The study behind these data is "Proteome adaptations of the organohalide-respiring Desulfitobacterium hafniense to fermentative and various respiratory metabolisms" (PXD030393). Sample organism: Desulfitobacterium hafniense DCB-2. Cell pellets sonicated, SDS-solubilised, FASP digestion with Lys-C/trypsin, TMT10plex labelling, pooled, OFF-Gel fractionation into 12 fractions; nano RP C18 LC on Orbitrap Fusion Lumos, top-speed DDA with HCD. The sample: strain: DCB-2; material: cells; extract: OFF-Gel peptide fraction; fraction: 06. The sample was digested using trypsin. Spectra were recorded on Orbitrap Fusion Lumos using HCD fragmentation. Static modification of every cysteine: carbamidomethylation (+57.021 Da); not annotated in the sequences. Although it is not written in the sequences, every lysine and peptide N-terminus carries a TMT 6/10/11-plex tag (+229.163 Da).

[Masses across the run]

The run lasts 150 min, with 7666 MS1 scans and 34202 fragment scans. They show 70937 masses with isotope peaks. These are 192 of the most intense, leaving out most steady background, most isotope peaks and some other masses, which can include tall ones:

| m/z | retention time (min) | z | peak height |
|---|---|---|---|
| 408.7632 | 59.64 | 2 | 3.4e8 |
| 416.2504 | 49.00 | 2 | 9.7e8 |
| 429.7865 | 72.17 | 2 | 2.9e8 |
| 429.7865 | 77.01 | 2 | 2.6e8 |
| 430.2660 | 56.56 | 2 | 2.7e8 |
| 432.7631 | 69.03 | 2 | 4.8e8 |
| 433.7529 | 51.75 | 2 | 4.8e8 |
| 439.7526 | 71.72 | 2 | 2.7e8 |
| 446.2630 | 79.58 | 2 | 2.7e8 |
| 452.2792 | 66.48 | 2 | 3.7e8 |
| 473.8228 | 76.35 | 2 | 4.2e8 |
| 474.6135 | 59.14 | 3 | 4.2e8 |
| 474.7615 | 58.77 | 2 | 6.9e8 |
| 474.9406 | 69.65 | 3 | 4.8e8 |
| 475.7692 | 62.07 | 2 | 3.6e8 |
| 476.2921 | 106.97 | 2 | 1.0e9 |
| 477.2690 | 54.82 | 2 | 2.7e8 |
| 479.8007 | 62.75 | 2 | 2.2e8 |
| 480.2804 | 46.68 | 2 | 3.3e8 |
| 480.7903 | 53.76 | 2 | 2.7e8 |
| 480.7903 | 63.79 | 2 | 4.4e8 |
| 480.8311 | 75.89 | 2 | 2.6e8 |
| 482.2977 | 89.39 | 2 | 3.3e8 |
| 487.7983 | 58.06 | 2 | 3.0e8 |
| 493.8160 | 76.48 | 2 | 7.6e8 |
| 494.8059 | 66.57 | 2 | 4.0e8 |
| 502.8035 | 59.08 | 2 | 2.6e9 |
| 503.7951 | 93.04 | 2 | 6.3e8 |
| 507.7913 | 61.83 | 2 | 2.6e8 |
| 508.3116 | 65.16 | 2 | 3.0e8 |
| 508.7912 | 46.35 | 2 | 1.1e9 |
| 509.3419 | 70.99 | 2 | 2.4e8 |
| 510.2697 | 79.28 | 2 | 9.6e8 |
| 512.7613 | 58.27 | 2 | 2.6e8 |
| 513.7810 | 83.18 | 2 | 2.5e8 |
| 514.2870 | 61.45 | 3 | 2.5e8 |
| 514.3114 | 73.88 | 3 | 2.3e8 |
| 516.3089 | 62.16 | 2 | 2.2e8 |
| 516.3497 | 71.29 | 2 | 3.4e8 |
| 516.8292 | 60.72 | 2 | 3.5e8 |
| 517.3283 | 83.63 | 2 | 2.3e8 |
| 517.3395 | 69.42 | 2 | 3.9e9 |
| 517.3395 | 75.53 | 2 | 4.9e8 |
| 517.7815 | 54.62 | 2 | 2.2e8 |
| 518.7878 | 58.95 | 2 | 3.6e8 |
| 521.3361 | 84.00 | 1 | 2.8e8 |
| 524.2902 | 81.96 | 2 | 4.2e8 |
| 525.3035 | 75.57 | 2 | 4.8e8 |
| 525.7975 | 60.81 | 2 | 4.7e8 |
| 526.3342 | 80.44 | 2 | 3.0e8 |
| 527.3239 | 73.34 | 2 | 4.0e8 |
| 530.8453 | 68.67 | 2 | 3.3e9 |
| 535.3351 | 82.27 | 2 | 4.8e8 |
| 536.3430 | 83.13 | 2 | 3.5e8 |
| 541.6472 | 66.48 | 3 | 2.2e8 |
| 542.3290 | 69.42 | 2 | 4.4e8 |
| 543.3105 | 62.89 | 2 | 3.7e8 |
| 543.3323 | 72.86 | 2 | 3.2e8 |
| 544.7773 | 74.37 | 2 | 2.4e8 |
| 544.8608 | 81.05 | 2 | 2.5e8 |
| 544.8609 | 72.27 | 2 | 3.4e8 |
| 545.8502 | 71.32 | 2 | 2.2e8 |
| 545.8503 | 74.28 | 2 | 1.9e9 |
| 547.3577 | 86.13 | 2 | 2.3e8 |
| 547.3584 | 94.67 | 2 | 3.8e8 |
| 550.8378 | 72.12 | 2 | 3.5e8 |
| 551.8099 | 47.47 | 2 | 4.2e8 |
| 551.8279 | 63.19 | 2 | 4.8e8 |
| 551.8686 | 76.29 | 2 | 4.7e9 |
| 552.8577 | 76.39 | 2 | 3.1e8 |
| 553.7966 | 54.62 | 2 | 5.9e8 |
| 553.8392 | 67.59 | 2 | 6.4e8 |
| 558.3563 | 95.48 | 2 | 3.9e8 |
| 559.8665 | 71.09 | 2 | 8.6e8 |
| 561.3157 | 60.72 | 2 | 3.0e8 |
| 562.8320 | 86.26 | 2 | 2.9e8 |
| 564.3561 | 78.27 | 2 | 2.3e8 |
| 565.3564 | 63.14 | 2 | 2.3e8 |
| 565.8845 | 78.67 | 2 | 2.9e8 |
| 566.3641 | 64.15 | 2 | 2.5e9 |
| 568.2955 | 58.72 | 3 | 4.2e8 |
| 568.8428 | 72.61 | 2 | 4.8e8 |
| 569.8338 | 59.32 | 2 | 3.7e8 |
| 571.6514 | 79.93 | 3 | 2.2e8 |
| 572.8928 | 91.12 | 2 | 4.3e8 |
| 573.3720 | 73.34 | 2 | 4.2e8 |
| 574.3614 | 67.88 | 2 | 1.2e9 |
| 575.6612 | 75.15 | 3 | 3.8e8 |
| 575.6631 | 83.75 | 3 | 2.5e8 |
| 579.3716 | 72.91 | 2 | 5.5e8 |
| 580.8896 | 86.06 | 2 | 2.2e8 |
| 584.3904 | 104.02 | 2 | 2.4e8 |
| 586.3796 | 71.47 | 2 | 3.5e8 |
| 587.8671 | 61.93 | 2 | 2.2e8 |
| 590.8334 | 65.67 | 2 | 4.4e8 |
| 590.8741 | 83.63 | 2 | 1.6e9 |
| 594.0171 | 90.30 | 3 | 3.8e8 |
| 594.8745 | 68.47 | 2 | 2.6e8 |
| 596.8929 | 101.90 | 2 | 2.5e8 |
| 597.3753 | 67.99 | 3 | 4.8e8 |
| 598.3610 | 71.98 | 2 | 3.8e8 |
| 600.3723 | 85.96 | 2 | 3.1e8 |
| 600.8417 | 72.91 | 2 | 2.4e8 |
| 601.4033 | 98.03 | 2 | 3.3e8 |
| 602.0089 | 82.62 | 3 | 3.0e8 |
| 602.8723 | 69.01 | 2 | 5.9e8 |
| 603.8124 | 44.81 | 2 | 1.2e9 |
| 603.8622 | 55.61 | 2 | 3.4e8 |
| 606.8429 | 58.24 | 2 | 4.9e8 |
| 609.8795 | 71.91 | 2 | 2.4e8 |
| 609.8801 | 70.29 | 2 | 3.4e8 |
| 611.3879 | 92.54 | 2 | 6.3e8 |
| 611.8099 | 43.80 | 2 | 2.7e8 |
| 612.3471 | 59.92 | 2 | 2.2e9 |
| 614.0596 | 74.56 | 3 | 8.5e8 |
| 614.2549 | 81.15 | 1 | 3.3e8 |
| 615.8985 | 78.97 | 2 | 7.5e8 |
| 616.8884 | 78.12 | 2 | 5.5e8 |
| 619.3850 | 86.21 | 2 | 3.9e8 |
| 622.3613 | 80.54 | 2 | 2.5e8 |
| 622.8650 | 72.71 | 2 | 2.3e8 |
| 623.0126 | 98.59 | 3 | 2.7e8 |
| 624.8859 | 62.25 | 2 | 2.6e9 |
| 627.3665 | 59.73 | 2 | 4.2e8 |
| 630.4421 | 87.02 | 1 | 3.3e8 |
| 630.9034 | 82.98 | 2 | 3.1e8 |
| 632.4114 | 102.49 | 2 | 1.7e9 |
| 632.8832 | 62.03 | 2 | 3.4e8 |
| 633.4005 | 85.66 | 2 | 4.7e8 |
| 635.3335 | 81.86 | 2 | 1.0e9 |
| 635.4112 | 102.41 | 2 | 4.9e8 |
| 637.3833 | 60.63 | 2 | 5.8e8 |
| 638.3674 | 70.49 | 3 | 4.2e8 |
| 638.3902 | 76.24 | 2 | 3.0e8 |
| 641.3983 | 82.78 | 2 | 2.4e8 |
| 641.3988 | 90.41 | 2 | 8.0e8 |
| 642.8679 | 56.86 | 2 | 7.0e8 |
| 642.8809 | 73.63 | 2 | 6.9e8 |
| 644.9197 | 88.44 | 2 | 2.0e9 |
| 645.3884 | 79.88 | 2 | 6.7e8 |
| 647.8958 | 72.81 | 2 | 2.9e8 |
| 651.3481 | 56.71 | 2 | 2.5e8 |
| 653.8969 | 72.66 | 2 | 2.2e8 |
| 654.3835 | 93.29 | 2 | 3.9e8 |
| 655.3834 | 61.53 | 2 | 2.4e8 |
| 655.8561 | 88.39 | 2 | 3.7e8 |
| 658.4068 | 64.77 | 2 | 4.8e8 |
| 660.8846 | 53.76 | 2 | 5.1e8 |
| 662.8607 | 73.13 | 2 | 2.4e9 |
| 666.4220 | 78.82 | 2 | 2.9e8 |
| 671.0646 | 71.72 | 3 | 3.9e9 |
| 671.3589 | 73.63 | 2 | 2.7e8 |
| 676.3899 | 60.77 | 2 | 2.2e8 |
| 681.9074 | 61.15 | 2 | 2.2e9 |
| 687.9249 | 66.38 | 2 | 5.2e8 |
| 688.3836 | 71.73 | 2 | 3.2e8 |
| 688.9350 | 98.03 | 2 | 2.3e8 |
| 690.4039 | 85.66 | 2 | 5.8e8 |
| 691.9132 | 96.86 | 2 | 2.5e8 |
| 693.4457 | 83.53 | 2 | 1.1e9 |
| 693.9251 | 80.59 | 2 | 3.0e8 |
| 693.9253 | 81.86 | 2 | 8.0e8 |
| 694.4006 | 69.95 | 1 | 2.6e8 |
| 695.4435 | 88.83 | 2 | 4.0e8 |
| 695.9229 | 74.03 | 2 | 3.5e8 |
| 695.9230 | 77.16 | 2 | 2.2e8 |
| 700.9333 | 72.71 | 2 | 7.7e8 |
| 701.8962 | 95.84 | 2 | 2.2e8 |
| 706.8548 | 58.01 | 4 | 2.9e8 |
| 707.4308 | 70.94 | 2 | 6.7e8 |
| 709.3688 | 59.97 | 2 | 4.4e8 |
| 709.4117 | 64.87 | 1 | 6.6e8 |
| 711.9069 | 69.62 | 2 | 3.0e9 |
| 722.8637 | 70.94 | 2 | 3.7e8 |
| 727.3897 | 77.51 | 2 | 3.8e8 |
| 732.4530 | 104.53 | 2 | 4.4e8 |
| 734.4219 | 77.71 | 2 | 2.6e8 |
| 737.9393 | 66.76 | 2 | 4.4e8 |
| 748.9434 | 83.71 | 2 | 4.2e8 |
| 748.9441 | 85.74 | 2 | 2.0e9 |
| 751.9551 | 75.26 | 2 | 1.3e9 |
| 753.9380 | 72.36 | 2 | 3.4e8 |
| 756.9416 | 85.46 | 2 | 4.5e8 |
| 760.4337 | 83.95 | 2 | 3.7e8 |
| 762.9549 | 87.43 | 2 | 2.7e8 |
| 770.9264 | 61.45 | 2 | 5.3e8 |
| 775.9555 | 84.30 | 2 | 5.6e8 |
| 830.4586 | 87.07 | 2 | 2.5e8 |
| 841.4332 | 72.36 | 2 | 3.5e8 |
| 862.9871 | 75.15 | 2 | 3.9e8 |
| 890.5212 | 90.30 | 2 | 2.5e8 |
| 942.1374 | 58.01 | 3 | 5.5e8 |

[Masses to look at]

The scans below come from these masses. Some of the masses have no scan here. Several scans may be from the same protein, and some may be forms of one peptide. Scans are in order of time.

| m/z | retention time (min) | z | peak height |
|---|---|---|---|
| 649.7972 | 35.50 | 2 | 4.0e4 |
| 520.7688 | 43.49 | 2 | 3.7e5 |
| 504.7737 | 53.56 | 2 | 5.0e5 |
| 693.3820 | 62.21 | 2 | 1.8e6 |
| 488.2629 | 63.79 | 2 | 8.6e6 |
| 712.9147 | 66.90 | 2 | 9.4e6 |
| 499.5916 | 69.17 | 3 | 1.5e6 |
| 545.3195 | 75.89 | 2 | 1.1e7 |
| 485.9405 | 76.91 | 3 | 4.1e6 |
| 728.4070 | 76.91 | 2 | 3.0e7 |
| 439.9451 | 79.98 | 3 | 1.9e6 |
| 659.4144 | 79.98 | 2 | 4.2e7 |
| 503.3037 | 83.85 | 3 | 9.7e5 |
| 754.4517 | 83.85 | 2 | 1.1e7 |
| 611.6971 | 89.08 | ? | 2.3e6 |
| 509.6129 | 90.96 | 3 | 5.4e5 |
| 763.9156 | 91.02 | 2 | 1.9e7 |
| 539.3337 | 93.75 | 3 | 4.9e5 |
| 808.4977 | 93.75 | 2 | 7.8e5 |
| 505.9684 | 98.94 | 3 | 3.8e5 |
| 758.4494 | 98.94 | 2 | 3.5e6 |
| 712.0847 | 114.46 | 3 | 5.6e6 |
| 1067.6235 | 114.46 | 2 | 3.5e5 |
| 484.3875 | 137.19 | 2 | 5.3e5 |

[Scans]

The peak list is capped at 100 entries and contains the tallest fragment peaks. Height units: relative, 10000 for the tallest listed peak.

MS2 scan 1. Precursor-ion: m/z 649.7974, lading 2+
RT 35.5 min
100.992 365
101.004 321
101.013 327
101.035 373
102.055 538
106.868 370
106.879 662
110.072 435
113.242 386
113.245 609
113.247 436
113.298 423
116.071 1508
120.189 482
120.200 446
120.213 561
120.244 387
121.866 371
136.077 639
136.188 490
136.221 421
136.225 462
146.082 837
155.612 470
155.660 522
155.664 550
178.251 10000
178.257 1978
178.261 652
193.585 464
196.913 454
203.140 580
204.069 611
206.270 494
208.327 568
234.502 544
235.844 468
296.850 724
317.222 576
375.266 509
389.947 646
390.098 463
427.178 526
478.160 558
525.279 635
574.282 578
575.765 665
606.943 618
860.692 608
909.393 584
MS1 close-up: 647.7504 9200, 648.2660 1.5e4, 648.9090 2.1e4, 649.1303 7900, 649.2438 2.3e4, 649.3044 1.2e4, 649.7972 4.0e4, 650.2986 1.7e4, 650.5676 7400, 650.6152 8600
Peak identities: -
Top candidate: no confident match

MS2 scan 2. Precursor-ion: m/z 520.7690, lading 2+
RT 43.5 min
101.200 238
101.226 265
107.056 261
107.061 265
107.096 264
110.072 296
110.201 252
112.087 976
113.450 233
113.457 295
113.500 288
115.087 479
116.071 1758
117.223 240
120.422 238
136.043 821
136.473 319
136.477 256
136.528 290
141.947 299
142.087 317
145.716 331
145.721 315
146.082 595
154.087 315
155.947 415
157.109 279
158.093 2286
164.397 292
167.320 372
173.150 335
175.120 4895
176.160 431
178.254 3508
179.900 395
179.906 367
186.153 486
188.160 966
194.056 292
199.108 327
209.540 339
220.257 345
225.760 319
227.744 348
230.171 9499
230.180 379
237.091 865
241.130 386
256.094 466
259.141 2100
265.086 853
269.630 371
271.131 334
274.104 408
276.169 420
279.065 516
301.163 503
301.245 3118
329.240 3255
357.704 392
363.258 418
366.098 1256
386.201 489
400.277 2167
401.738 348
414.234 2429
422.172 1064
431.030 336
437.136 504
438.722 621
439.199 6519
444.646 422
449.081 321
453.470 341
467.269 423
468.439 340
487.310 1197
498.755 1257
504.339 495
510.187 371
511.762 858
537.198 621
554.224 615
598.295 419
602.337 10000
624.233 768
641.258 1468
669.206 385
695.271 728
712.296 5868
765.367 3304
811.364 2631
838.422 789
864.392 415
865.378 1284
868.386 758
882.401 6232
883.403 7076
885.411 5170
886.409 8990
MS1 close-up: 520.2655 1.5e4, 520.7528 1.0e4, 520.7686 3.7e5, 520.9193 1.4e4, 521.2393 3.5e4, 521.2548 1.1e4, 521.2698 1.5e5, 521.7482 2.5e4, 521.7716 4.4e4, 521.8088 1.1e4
Peak identities: 175.120: y1, 276.169: y2, 439.199: y3, 554.224: y4, 641.258: y5, 712.296: y6, 329.240: b1, 400.277: b2, 487.310: b3, 602.337: b4, 765.367: b5, 157.109: y1-18, 158.093: y1-17, 259.141: y2-17, 422.172: y3-17, 537.198: y4-17, 624.233: y5-17, 695.271: y6-17, 301.245: a1, 511.762: precursor-18^2, 256.094: internal ASD-18, 274.104: internal ASD, 366.098: internal SDM(diox), 437.136: internal ASDM(diox), 112.087: imm R-17, 230.171: whole tag
Top candidate: VASDM(diox)TR
Chance of being right: 90%
Source protein: Ribonucleoside-diphosphate reductase (Dhaf_0267, B8G0R6)

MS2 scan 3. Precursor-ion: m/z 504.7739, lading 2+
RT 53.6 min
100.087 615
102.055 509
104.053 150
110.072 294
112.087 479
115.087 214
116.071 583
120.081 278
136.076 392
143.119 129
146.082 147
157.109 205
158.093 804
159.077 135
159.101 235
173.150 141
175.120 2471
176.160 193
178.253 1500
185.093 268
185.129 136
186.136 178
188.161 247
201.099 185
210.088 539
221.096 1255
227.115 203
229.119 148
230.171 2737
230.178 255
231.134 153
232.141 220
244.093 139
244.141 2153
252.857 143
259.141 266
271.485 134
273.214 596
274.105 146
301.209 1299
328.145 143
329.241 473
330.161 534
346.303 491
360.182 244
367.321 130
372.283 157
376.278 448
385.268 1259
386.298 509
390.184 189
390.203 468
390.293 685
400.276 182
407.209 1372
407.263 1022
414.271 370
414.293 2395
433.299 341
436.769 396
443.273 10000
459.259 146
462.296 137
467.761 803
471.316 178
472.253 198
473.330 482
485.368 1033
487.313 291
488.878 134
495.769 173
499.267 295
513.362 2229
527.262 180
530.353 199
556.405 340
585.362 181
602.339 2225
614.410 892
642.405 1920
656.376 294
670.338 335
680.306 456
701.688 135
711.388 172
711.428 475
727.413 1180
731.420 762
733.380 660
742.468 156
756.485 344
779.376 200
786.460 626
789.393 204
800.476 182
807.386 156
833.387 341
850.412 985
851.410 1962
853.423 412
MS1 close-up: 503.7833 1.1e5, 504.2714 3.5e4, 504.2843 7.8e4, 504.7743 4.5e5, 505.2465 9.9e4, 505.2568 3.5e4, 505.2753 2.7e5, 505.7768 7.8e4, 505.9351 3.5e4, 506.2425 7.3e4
Against scan 2, the neutral mass is about 31.99 Da lighter. Recurring here: scan 2's b1, b2, b3, b4 and y1. Moved by the same mass: that scan's b5 to 733.380, y3 to 407.209, y6 to 680.306.
Peak identities: 175.120: y1, 407.209: y3, 680.306: y6, 329.241: b1, 400.276: b2, 487.313: b3, 602.339: b4, 733.380: b5, 157.109: y1-18, 158.093: y1-17, 259.141: y2-17, 390.184: y3-17, 372.283: a2, 495.769: precursor-18^2, 104.053: imm M, 112.087: imm R-17, 230.171: whole tag
Top candidate: VASDMTR
Chance of being right: 95%
Source protein: Ribonucleoside-diphosphate reductase (Dhaf_0267, B8G0R6)

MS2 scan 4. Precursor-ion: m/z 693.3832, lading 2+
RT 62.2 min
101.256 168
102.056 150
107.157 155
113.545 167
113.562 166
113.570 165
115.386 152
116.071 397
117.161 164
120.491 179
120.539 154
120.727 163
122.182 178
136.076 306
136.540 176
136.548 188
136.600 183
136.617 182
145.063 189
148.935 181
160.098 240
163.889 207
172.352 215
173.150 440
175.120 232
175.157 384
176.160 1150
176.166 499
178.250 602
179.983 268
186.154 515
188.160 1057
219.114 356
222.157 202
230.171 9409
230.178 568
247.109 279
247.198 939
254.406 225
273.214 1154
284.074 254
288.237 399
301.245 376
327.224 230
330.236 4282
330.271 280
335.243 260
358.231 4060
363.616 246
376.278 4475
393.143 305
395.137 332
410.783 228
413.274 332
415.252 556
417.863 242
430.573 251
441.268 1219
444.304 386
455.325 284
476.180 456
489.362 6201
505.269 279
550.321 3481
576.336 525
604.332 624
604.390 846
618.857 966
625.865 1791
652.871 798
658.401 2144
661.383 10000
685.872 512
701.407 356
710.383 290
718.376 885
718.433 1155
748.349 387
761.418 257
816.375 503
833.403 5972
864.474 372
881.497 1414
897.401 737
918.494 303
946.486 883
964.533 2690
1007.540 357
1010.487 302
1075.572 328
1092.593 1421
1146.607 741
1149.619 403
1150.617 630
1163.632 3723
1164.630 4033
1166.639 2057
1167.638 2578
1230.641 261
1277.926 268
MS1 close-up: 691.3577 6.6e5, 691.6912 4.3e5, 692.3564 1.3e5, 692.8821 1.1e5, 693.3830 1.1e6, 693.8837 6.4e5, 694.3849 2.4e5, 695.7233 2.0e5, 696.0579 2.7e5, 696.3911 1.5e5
Peak identities: 376.278: y1, 489.362: y2, 604.390: y3, 718.433: y4, 881.497: y5, 358.231: b1, 505.269: b2, 897.401: b5, 1010.487: b6, 701.407: y4-17, 864.474: y5-17, 964.533: y6-64, 441.268: b2-64, 604.332: b3-64, 718.376: b4-64, 833.403: b5-64, 946.486: b6-64, 330.236: a1, 661.383: precursor-64^2, 393.143: internal YND, 136.076: imm Y, 230.171: whole tag
Top candidate: QM(ox)YNDIK
Chance of being right: 99%
Source protein: ATPase (Dhaf_4874, B8G0D2)

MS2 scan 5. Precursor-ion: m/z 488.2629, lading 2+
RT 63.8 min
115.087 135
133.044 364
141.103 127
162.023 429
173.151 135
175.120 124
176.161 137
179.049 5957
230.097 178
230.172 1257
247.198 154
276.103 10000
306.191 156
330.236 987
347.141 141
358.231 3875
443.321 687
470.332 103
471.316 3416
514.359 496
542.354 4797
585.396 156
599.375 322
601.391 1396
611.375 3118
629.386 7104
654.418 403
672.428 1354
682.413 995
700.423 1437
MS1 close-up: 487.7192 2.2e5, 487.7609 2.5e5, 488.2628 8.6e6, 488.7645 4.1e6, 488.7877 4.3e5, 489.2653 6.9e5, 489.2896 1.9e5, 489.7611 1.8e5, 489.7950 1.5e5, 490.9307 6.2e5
Peak identities: 179.049: y1, 276.103: y2, 347.141: y3, 358.231: b1, 471.316: b2, 542.354: b3, 629.386: b4, 700.423: b5, 611.375: b4-18, 682.413: b5-18, 330.236: a1, 443.321: a2, 514.359: a3, 601.391: a4, 672.428: a5, 133.044: imm C(cam), 230.172: whole tag
Top candidate: QLASAPC
Chance of being right: 99%
Source protein: Oxidoreductase FAD/NAD(P)-binding domain protein (Dhaf_3502, B8FQ59)

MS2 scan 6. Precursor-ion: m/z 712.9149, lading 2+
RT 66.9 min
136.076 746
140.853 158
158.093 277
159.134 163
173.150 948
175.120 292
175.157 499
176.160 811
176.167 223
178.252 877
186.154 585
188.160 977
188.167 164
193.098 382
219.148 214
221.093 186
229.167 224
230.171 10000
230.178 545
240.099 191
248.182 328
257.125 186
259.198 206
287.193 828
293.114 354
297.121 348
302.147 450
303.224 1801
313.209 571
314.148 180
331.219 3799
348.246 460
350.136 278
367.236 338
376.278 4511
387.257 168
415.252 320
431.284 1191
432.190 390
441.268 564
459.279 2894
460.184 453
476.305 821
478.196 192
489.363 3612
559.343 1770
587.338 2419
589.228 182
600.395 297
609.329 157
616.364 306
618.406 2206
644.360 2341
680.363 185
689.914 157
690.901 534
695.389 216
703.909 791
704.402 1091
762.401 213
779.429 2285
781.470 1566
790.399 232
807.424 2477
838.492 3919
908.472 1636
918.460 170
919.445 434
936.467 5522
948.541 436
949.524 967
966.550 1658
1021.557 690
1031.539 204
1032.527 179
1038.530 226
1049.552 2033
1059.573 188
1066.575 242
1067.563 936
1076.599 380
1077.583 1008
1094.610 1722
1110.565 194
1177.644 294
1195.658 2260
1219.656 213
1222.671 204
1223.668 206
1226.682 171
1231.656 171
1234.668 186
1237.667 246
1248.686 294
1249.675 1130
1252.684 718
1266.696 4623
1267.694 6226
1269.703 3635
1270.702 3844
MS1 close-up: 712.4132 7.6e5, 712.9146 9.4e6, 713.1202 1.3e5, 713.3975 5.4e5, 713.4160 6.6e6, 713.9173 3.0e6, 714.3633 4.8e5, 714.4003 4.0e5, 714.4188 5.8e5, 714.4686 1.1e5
Peak identities: 376.278: y1, 489.363: y2, 618.406: y3, 781.470: y4, 838.492: y5, 966.550: y6, 1094.610: y7, 331.219: b1, 459.279: b2, 587.338: b3, 644.360: b4, 807.424: b5, 936.467: b6, 1049.552: b7, 600.395: y3-18, 948.541: y6-18, 949.524: y6-17, 1076.599: y7-18, 1077.583: y7-17, 441.268: b2-18, 790.399: b5-17, 918.460: b6-18, 919.445: b6-17, 1031.539: b7-18, 1032.527: b7-17, 303.224: a1, 431.284: a2, 559.343: a3, 616.364: a4, 779.429: a5, 908.472: a6, 1021.557: a7, 703.909: precursor-18^2, 704.402: precursor-17^2, 193.098: internal GY-28, 221.093: internal GY, 257.125: internal QQ, 293.114: internal YE, 314.148: internal QQG, 350.136: internal GYE, 478.196: internal QGYE, 136.076: imm Y, 230.171: whole tag
Top candidate: TQQGYELK
Chance of being right: 99%
Source protein: Ribonucleoside-diphosphate reductase (Dhaf_0267, B8G0R6)

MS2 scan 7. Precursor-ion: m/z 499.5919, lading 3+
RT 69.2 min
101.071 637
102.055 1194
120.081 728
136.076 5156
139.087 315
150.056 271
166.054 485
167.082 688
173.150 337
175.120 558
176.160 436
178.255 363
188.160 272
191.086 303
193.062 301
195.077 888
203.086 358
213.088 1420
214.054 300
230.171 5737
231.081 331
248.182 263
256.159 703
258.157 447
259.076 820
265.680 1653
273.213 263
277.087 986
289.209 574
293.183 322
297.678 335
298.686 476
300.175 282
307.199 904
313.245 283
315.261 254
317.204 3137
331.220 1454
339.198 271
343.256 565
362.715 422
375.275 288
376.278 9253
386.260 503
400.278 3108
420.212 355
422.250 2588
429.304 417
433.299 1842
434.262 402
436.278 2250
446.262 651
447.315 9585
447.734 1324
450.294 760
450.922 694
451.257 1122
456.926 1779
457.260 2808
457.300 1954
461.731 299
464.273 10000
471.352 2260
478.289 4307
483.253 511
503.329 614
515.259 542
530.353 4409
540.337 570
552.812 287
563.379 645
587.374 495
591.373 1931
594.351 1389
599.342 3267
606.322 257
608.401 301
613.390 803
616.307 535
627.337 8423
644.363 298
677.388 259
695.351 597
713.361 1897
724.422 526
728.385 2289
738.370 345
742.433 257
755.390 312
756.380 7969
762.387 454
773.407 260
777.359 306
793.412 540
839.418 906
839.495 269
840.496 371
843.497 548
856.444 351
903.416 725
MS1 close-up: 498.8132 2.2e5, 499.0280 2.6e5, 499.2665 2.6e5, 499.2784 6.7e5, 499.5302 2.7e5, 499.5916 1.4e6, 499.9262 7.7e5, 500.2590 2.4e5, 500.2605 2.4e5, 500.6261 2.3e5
Peak identities: 376.278: y1, 447.315: y2, 594.351: y3, 297.678: y3^2, 317.204: b1, 464.273: b2, 627.337: b3, 756.380: b4, 903.416: b5, 429.304: y2-18, 530.353: y3-64, 265.680: y3-64^2, 677.388: y4-64, 446.262: b2-18, 738.370: b4-18, 839.418: b5-64, 289.209: a1, 436.278: a2, 599.342: a3, 728.385: a4, 259.076: internal EM(ox)-18, 277.087: internal EM(ox), 102.055: imm E, 120.081: imm F, 136.076: imm Y, 230.171: whole tag
Top candidate: SFYEM(ox)M(ox)AK
Chance of being right: 99%
Source protein: Ribonucleoside-diphosphate reductase (Dhaf_0267, B8G0R6)

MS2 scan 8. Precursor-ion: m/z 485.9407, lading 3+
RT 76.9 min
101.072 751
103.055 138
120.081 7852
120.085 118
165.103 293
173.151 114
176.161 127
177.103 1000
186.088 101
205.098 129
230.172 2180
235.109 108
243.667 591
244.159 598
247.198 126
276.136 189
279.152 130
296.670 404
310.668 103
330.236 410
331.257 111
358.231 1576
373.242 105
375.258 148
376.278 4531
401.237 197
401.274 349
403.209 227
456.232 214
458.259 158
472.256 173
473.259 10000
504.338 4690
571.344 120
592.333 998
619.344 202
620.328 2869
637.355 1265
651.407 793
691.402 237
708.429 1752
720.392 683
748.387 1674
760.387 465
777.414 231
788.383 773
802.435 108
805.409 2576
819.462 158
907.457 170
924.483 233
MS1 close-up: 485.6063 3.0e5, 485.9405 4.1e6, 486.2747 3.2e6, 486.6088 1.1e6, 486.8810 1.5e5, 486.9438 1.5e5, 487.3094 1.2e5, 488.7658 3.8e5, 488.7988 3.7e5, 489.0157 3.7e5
Peak identities: 376.278: y1, 504.338: y2, 651.407: y3, 708.429: y4, 358.231: b1, 473.259: b2, 620.328: b3, 748.387: b4, 805.409: b5, 244.159: y2-17^2, 691.402: y4-17, 819.462: y5-17, 456.232: b2-17, 788.383: b5-17, 330.236: a1, 592.333: a3, 720.392: a4, 777.414: a5, 177.103: internal GF-28, 186.088: internal QG, 205.098: internal GF, 276.136: internal FQ, 101.072: imm Q, 120.081: imm F, 230.172: whole tag
Top candidate: QDFQGFQK
Chance of being right: 99%
Source protein: Ribonucleoside-diphosphate reductase (Dhaf_0267, B8G0R6)

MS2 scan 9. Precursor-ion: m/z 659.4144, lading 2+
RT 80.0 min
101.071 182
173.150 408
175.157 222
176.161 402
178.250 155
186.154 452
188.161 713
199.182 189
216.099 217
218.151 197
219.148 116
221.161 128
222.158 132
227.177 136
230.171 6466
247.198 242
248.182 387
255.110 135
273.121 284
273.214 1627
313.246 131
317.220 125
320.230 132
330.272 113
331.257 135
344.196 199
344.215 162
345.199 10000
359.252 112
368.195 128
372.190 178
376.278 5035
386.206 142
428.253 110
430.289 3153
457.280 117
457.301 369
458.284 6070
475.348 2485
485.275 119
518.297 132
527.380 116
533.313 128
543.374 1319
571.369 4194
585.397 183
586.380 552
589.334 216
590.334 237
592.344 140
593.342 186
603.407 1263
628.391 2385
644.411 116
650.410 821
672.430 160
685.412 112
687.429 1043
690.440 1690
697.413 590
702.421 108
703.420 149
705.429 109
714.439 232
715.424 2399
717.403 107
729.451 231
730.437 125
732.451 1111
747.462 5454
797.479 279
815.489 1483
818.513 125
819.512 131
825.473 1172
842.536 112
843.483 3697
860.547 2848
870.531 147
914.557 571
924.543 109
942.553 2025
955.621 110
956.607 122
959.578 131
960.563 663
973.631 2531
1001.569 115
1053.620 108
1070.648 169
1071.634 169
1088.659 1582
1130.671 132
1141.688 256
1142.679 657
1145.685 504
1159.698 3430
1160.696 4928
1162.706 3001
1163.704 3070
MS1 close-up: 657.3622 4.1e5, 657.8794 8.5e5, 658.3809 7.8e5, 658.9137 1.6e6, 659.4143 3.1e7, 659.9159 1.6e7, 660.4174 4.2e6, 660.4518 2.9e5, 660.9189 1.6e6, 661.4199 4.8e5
Peak identities: 376.278: y1, 475.348: y2, 603.407: y3, 690.440: y4, 747.462: y5, 860.547: y6, 973.631: y7, 345.199: b1, 458.284: b2, 571.369: b3, 628.391: b4, 715.424: b5, 843.483: b6, 942.553: b7, 359.252: y1-17, 585.397: y3-18, 586.380: y3-17, 672.430: y4-18, 729.451: y5-18, 730.437: y5-17, 842.536: y6-18, 955.621: y7-18, 956.607: y7-17, 697.413: b5-18, 825.473: b6-18, 924.543: b7-18, 430.289: a2, 543.374: a3, 687.429: a5, 815.489: a6, 914.557: a7, 650.410: precursor-18^2, 199.182: internal LL-28, 216.099: internal SQ, 227.177: internal LL, 255.110: internal GSQ-18, 273.121: internal GSQ, 372.190: internal GSQV, 386.206: internal LGSQ, 101.071: imm Q, 230.171: whole tag
Top candidate: DLLGSQVK
Chance of being right: 99%
Source protein: Ribonucleoside-diphosphate reductase (Dhaf_0267, B8G0R6)

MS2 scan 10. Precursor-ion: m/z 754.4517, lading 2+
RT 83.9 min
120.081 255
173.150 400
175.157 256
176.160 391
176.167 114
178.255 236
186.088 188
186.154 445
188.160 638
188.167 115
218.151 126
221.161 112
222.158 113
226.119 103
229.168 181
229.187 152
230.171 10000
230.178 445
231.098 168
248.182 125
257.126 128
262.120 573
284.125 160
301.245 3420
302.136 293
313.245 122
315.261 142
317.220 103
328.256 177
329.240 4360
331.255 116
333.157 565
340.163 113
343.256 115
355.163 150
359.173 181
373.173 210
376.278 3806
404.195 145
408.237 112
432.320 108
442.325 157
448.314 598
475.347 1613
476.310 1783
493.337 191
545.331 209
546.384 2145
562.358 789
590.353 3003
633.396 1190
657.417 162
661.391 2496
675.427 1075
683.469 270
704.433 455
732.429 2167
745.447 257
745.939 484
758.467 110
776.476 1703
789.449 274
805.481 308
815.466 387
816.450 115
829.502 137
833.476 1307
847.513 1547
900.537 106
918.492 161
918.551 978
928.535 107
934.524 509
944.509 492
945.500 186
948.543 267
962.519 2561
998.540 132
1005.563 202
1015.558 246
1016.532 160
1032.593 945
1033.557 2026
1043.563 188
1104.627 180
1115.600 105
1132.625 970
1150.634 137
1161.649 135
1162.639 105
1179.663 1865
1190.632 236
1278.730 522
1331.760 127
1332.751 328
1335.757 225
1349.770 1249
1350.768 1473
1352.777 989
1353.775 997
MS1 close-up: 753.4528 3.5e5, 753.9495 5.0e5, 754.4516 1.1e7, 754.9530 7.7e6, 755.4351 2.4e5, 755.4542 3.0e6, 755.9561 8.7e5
Peak identities: 376.278: y1, 475.347: y2, 546.384: y3, 675.427: y4, 776.476: y5, 847.513: y6, 918.551: y7, 1032.593: y8, 1179.663: y9, 329.240: b1, 476.310: b2, 590.353: b3, 661.391: b4, 732.429: b5, 833.476: b6, 962.519: b7, 1033.557: b8, 1132.625: b9, 657.417: y4-18, 758.467: y5-18, 829.502: y6-18, 900.537: y7-18, 1161.649: y9-18, 1162.639: y9-17, 815.466: b6-18, 816.450: b6-17, 944.509: b7-18, 945.500: b7-17, 1016.532: b8-17, 1115.600: b9-17, 301.245: a1, 448.314: a2, 562.358: a3, 633.396: a4, 704.433: a5, 805.481: a6, 934.524: a7, 1005.563: a8, 1104.627: a9, 745.447: precursor-18^2, 745.939: precursor-17^2, 186.088: internal NA, 231.098: internal TE, 257.126: internal NAA, 262.120: internal FN, 284.125: internal ATE-18, 302.136: internal ATE, 333.157: internal FNA, 373.173: internal AATE, 404.195: internal FNAA, 120.081: imm F, 230.171: whole tag
Top candidate: VFNAATEAVK
Chance of being right: 99%
Source protein: Ribonucleoside-diphosphate reductase (Dhaf_0267, B8G0R6)

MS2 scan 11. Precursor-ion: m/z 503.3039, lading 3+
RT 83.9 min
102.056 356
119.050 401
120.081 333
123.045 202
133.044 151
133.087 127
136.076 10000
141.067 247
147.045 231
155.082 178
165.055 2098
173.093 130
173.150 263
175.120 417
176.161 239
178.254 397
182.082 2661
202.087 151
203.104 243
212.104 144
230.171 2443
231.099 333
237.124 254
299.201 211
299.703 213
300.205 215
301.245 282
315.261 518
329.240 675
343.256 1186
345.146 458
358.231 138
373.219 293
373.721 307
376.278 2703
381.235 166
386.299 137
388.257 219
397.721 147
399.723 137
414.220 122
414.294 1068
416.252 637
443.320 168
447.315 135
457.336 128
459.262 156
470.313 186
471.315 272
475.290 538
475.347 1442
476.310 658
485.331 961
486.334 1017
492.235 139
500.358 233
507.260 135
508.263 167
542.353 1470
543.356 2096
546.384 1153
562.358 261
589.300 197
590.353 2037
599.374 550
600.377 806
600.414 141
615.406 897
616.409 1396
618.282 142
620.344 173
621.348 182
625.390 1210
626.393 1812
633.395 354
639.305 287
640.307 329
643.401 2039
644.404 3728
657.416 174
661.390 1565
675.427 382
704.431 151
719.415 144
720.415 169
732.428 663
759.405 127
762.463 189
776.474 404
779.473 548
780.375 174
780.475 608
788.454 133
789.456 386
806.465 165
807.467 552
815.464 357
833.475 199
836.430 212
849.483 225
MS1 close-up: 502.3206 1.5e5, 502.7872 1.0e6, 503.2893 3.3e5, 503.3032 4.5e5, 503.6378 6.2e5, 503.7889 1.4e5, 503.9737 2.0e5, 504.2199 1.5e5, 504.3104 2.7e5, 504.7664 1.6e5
The same neutral mass as scan 10, in a different charge state and at about the same time. Shared peaks include that scan's b4, b5, b6, y1, y2, y3, y4 and y5.
Peak identities: 376.278: y1, 475.347: y2, 546.384: y3, 675.427: y4, 776.474: y5, 329.240: b1, 476.310: b2, 590.353: b3, 661.390: b4, 732.428: b5, 833.475: b6, 457.336: y2-18, 657.416: y4-18, 815.464: b6-18, 301.245: a1, 562.358: a3, 633.395: a4, 704.431: a5, 102.056: imm E, 120.081: imm F, 230.171: whole tag
Top candidate: VFNAATEAVK
Chance of being right: 99%
Source protein: Ribonucleoside-diphosphate reductase (Dhaf_0267, B8G0R6)

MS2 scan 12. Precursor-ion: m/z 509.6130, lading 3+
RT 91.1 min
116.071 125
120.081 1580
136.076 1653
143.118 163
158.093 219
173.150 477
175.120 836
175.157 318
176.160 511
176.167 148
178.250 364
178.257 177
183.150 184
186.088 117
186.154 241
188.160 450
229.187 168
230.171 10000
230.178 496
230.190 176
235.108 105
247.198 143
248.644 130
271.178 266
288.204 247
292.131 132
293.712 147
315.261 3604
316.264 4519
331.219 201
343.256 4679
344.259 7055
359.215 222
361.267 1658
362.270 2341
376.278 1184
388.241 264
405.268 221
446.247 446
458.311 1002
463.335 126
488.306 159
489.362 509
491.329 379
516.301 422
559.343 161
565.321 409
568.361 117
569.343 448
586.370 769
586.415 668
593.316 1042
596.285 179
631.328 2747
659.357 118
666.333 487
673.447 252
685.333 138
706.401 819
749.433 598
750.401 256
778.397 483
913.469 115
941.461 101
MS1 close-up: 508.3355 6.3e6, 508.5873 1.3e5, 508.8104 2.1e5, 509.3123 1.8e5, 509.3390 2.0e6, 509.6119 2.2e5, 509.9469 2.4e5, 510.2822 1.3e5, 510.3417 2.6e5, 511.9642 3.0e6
Peak identities: 175.120: y1, 288.204: y2, 458.311: y4, 586.370: y5, 749.433: y6, 331.219: b1, 388.241: b2, 516.301: b3, 631.328: b4, 778.397: b5, 941.461: b6, 158.093: y1-17, 271.178: y2-17, 569.343: y5-17, 488.306: a3, 750.401: a5, 913.469: a6, 120.081: imm F, 136.076: imm Y, 230.171: whole tag
Top candidate: TGQDFYQGLLR
Chance of being right: 99%
Source protein: Ribonucleoside-diphosphate reductase (Dhaf_0267, B8G0R6)

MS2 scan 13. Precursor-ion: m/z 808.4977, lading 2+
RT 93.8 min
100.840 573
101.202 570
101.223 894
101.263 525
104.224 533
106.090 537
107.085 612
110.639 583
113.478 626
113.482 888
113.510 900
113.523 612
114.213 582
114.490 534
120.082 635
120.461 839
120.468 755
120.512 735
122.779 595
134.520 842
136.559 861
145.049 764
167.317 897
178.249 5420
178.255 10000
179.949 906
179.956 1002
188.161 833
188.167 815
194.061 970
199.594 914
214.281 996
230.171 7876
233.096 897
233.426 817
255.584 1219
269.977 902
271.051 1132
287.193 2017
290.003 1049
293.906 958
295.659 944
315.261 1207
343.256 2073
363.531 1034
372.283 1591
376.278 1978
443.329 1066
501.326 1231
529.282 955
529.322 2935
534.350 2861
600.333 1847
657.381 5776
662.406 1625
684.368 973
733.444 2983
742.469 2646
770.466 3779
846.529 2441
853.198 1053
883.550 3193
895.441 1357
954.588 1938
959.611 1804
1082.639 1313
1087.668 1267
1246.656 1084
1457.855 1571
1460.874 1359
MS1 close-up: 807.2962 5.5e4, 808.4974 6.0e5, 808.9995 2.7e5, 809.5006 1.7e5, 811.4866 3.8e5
Peak identities: 376.278: y1, 534.350: y3, 662.406: y4, 733.444: y5, 846.529: y6, 959.611: y7, 1087.668: y8, 287.193: b1, 529.322: b3, 657.381: b4, 770.466: b5, 883.550: b6, 954.588: b7, 1082.639: b8, 372.283: a2, 501.326: a3, 742.469: a5, 230.171: whole tag
Top candidate: GLEQIIAQGTK
Chance of being right: 99%
Source protein: Oxidoreductase FAD/NAD(P)-binding domain protein (Dhaf_3502, B8FQ59)

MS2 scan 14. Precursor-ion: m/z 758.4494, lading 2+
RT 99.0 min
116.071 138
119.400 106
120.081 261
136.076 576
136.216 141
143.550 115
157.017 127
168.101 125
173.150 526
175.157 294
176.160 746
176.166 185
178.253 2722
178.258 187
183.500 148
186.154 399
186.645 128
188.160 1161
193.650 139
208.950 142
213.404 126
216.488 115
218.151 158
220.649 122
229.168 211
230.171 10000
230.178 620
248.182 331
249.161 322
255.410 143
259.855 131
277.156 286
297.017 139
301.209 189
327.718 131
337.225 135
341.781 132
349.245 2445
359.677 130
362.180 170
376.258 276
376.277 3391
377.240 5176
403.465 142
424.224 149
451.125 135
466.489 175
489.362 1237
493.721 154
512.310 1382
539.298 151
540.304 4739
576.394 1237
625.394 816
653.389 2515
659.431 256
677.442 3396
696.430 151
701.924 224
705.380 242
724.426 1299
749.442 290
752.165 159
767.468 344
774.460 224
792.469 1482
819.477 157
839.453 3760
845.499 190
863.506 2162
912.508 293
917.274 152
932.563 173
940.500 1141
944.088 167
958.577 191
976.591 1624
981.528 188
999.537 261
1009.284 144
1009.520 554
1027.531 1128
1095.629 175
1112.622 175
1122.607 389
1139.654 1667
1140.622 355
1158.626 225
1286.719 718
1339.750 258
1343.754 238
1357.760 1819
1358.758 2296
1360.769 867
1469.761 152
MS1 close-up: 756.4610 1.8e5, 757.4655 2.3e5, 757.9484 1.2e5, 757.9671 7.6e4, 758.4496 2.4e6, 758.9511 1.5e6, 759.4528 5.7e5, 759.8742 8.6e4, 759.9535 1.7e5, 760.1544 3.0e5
Peak identities: 376.277: y1, 489.362: y2, 576.394: y3, 677.442: y4, 792.469: y5, 863.506: y6, 976.591: y7, 1139.654: y8, 377.240: b1, 540.304: b2, 653.389: b3, 724.426: b4, 839.453: b5, 940.500: b6, 1027.531: b7, 1140.622: b8, 659.431: y4-18, 774.460: y5-18, 845.499: y6-18, 958.577: y7-18, 1009.520: b7-18, 1122.607: b8-18, 349.245: a1, 512.310: a2, 625.394: a3, 696.430: a4, 912.508: a6, 999.537: a7, 1112.622: a8, 749.442: precursor-18^2, 249.161: internal YL-28, 277.156: internal YL, 120.081: imm F, 136.076: imm Y, 230.171: whole tag
Top candidate: FYLADTSLK
Chance of being right: 99%
Source protein: ATPase (Dhaf_4874, B8G0D2)

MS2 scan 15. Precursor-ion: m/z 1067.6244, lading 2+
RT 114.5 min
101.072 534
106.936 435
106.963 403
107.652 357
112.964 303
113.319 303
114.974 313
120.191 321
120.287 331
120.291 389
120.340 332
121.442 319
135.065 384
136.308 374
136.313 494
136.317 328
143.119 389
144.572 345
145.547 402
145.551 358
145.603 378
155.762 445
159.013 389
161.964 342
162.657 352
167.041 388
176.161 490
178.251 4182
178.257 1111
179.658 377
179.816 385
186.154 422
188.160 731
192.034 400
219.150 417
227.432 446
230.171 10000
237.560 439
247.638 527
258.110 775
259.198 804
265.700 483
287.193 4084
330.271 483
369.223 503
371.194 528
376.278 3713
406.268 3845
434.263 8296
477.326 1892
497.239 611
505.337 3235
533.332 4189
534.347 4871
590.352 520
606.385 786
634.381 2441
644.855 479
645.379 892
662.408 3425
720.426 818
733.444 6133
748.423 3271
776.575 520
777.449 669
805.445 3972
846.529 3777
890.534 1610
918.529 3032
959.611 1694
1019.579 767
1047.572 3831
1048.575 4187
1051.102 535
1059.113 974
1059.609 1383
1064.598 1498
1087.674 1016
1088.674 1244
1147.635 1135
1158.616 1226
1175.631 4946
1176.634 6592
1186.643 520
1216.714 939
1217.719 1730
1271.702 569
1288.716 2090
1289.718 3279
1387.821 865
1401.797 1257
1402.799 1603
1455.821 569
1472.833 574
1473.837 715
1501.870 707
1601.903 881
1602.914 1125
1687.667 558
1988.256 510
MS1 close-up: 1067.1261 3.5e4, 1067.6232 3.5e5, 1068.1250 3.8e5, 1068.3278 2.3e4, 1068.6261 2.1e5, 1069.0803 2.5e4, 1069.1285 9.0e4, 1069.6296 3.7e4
Against scan 13, the neutral mass is about 518.25 Da heavier. Shared peaks include scan 13's b1, y1, y3, y4, y5, y6, y7 and y8. Moved by the same mass: that scan's b3 to 1047.572 (b8 here), b4 to 1175.631 (b9 here), b5 to 1288.716 (b10 here), b6 to 1401.797 (b11 here), b7 to 1472.833 (b12 here).
Peak identities: 376.278: y1, 477.326: y2, 534.347: y3, 662.408: y4, 733.444: y5, 846.529: y6, 959.611: y7, 1087.674: y8, 1216.714: y9, 1601.903: y13, 287.193: b1, 434.263: b2, 533.332: b3, 634.381: b4, 748.423: b5, 805.445: b6, 918.529: b7, 1047.572: b8, 1175.631: b9, 1288.716: b10, 1401.797: b11, 1472.833: b12, 645.379: y4-17, 1455.821: b12-17, 259.198: a1, 406.268: a2, 505.337: a3, 606.385: a4, 720.426: a5, 777.449: a6, 890.534: a7, 1019.579: a8, 1147.635: a9, 1059.113: precursor-17^2, 258.110: internal EQ, 371.194: internal LEQ, 101.072: imm Q, 230.171: whole tag, 1048.575: b8 13C, 1059.609: precursor-17^2 13C, 1088.674: y8 13C, 1176.634: b9 13C, 1289.718: b10 13C, 1402.799: b11 13C, 1473.837: b12 13C, 1602.914: y13 13C
Top candidate: GFVTNGLEQIIAQGTK
Chance of being right: 99%
Source protein: Oxidoreductase FAD/NAD(P)-binding domain protein (Dhaf_3502, B8FQ59)

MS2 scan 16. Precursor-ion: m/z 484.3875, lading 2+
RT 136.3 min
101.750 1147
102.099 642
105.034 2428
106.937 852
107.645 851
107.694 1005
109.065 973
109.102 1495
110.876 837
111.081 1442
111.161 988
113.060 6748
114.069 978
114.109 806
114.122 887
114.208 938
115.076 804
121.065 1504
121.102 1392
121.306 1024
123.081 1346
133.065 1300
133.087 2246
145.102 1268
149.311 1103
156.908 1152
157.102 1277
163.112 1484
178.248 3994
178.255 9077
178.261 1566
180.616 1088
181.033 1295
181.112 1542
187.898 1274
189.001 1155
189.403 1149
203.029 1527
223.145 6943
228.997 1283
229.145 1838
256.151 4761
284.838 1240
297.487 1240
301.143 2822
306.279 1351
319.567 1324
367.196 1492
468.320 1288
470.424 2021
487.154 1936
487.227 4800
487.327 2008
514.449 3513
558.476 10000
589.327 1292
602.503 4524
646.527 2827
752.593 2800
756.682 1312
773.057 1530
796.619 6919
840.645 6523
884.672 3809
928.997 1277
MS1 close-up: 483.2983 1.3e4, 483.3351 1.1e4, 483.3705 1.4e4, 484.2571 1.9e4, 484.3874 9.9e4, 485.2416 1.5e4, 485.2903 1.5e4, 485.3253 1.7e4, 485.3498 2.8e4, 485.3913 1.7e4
Peak identities: -
Top candidate: unknown

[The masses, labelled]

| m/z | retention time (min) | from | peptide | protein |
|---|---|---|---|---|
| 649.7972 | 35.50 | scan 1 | unknown | - |
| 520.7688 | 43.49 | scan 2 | VASDM(diox)TR | Ribonucleoside-diphosphate reductase (B8G0R6) |
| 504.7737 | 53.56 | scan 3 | VASDMTR | Ribonucleoside-diphosphate reductase (B8G0R6) |
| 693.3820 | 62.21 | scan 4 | QM(ox)YNDIK | ATPase (B8G0D2) |
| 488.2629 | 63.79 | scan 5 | QLASAPC | Oxidoreductase FAD/NAD(P)-binding domain protein (B8FQ59) |
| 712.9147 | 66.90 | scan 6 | TQQGYELK | Ribonucleoside-diphosphate reductase (B8G0R6) |
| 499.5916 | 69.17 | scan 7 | SFYEM(ox)M(ox)AK | Ribonucleoside-diphosphate reductase (B8G0R6) |
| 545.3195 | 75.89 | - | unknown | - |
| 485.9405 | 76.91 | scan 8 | QDFQGFQK | Ribonucleoside-diphosphate reductase (B8G0R6) |
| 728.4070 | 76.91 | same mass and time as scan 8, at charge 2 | QDFQGFQK | Ribonucleoside-diphosphate reductase (B8G0R6) |
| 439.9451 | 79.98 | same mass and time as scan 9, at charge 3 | DLLGSQVK | Ribonucleoside-diphosphate reductase (B8G0R6) |
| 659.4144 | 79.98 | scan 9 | DLLGSQVK | Ribonucleoside-diphosphate reductase (B8G0R6) |
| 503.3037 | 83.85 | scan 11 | VFNAATEAVK | Ribonucleoside-diphosphate reductase (B8G0R6) |
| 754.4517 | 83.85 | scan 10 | VFNAATEAVK | Ribonucleoside-diphosphate reductase (B8G0R6) |
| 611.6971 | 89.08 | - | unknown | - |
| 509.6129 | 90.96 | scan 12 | TGQDFYQGLLR | Ribonucleoside-diphosphate reductase (B8G0R6) |
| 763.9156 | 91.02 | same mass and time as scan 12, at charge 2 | TGQDFYQGLLR | Ribonucleoside-diphosphate reductase (B8G0R6) |
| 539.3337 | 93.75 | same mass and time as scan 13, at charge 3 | GLEQIIAQGTK | Oxidoreductase FAD/NAD(P)-binding domain protein (B8FQ59) |
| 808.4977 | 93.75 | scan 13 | GLEQIIAQGTK | Oxidoreductase FAD/NAD(P)-binding domain protein (B8FQ59) |
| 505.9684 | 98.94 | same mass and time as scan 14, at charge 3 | FYLADTSLK | ATPase (B8G0D2) |
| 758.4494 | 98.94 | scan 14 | FYLADTSLK | ATPase (B8G0D2) |
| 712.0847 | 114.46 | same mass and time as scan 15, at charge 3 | GFVTNGLEQIIAQGTK | Oxidoreductase FAD/NAD(P)-binding domain protein (B8FQ59) |
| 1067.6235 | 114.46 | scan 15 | GFVTNGLEQIIAQGTK | Oxidoreductase FAD/NAD(P)-binding domain protein (B8FQ59) |
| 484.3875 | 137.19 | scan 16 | unknown | - |

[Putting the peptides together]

- Scans 2, 3, 6, 7, 8, 9, 10, 11 and 12: 7 peptides of Ribonucleoside-diphosphate reductase (Dhaf_0267, B8G0R6). These scans cover residues 71-78, 160-169, 302-309, 337-344, 353-359, 443-450 and 488-498 of its 1153 residues.
- Scans 4 and 14: 2 peptides of ATPase (Dhaf_4874, B8G0D2). These scans cover residues 70-76 and 282-290 of its 399 residues.
- Scans 5, 13 and 15: 3 peptides of Oxidoreductase FAD/NAD(P)-binding domain protein (Dhaf_3502, B8FQ59). These scans cover residues 9-15 and 167-182 of its 282 residues.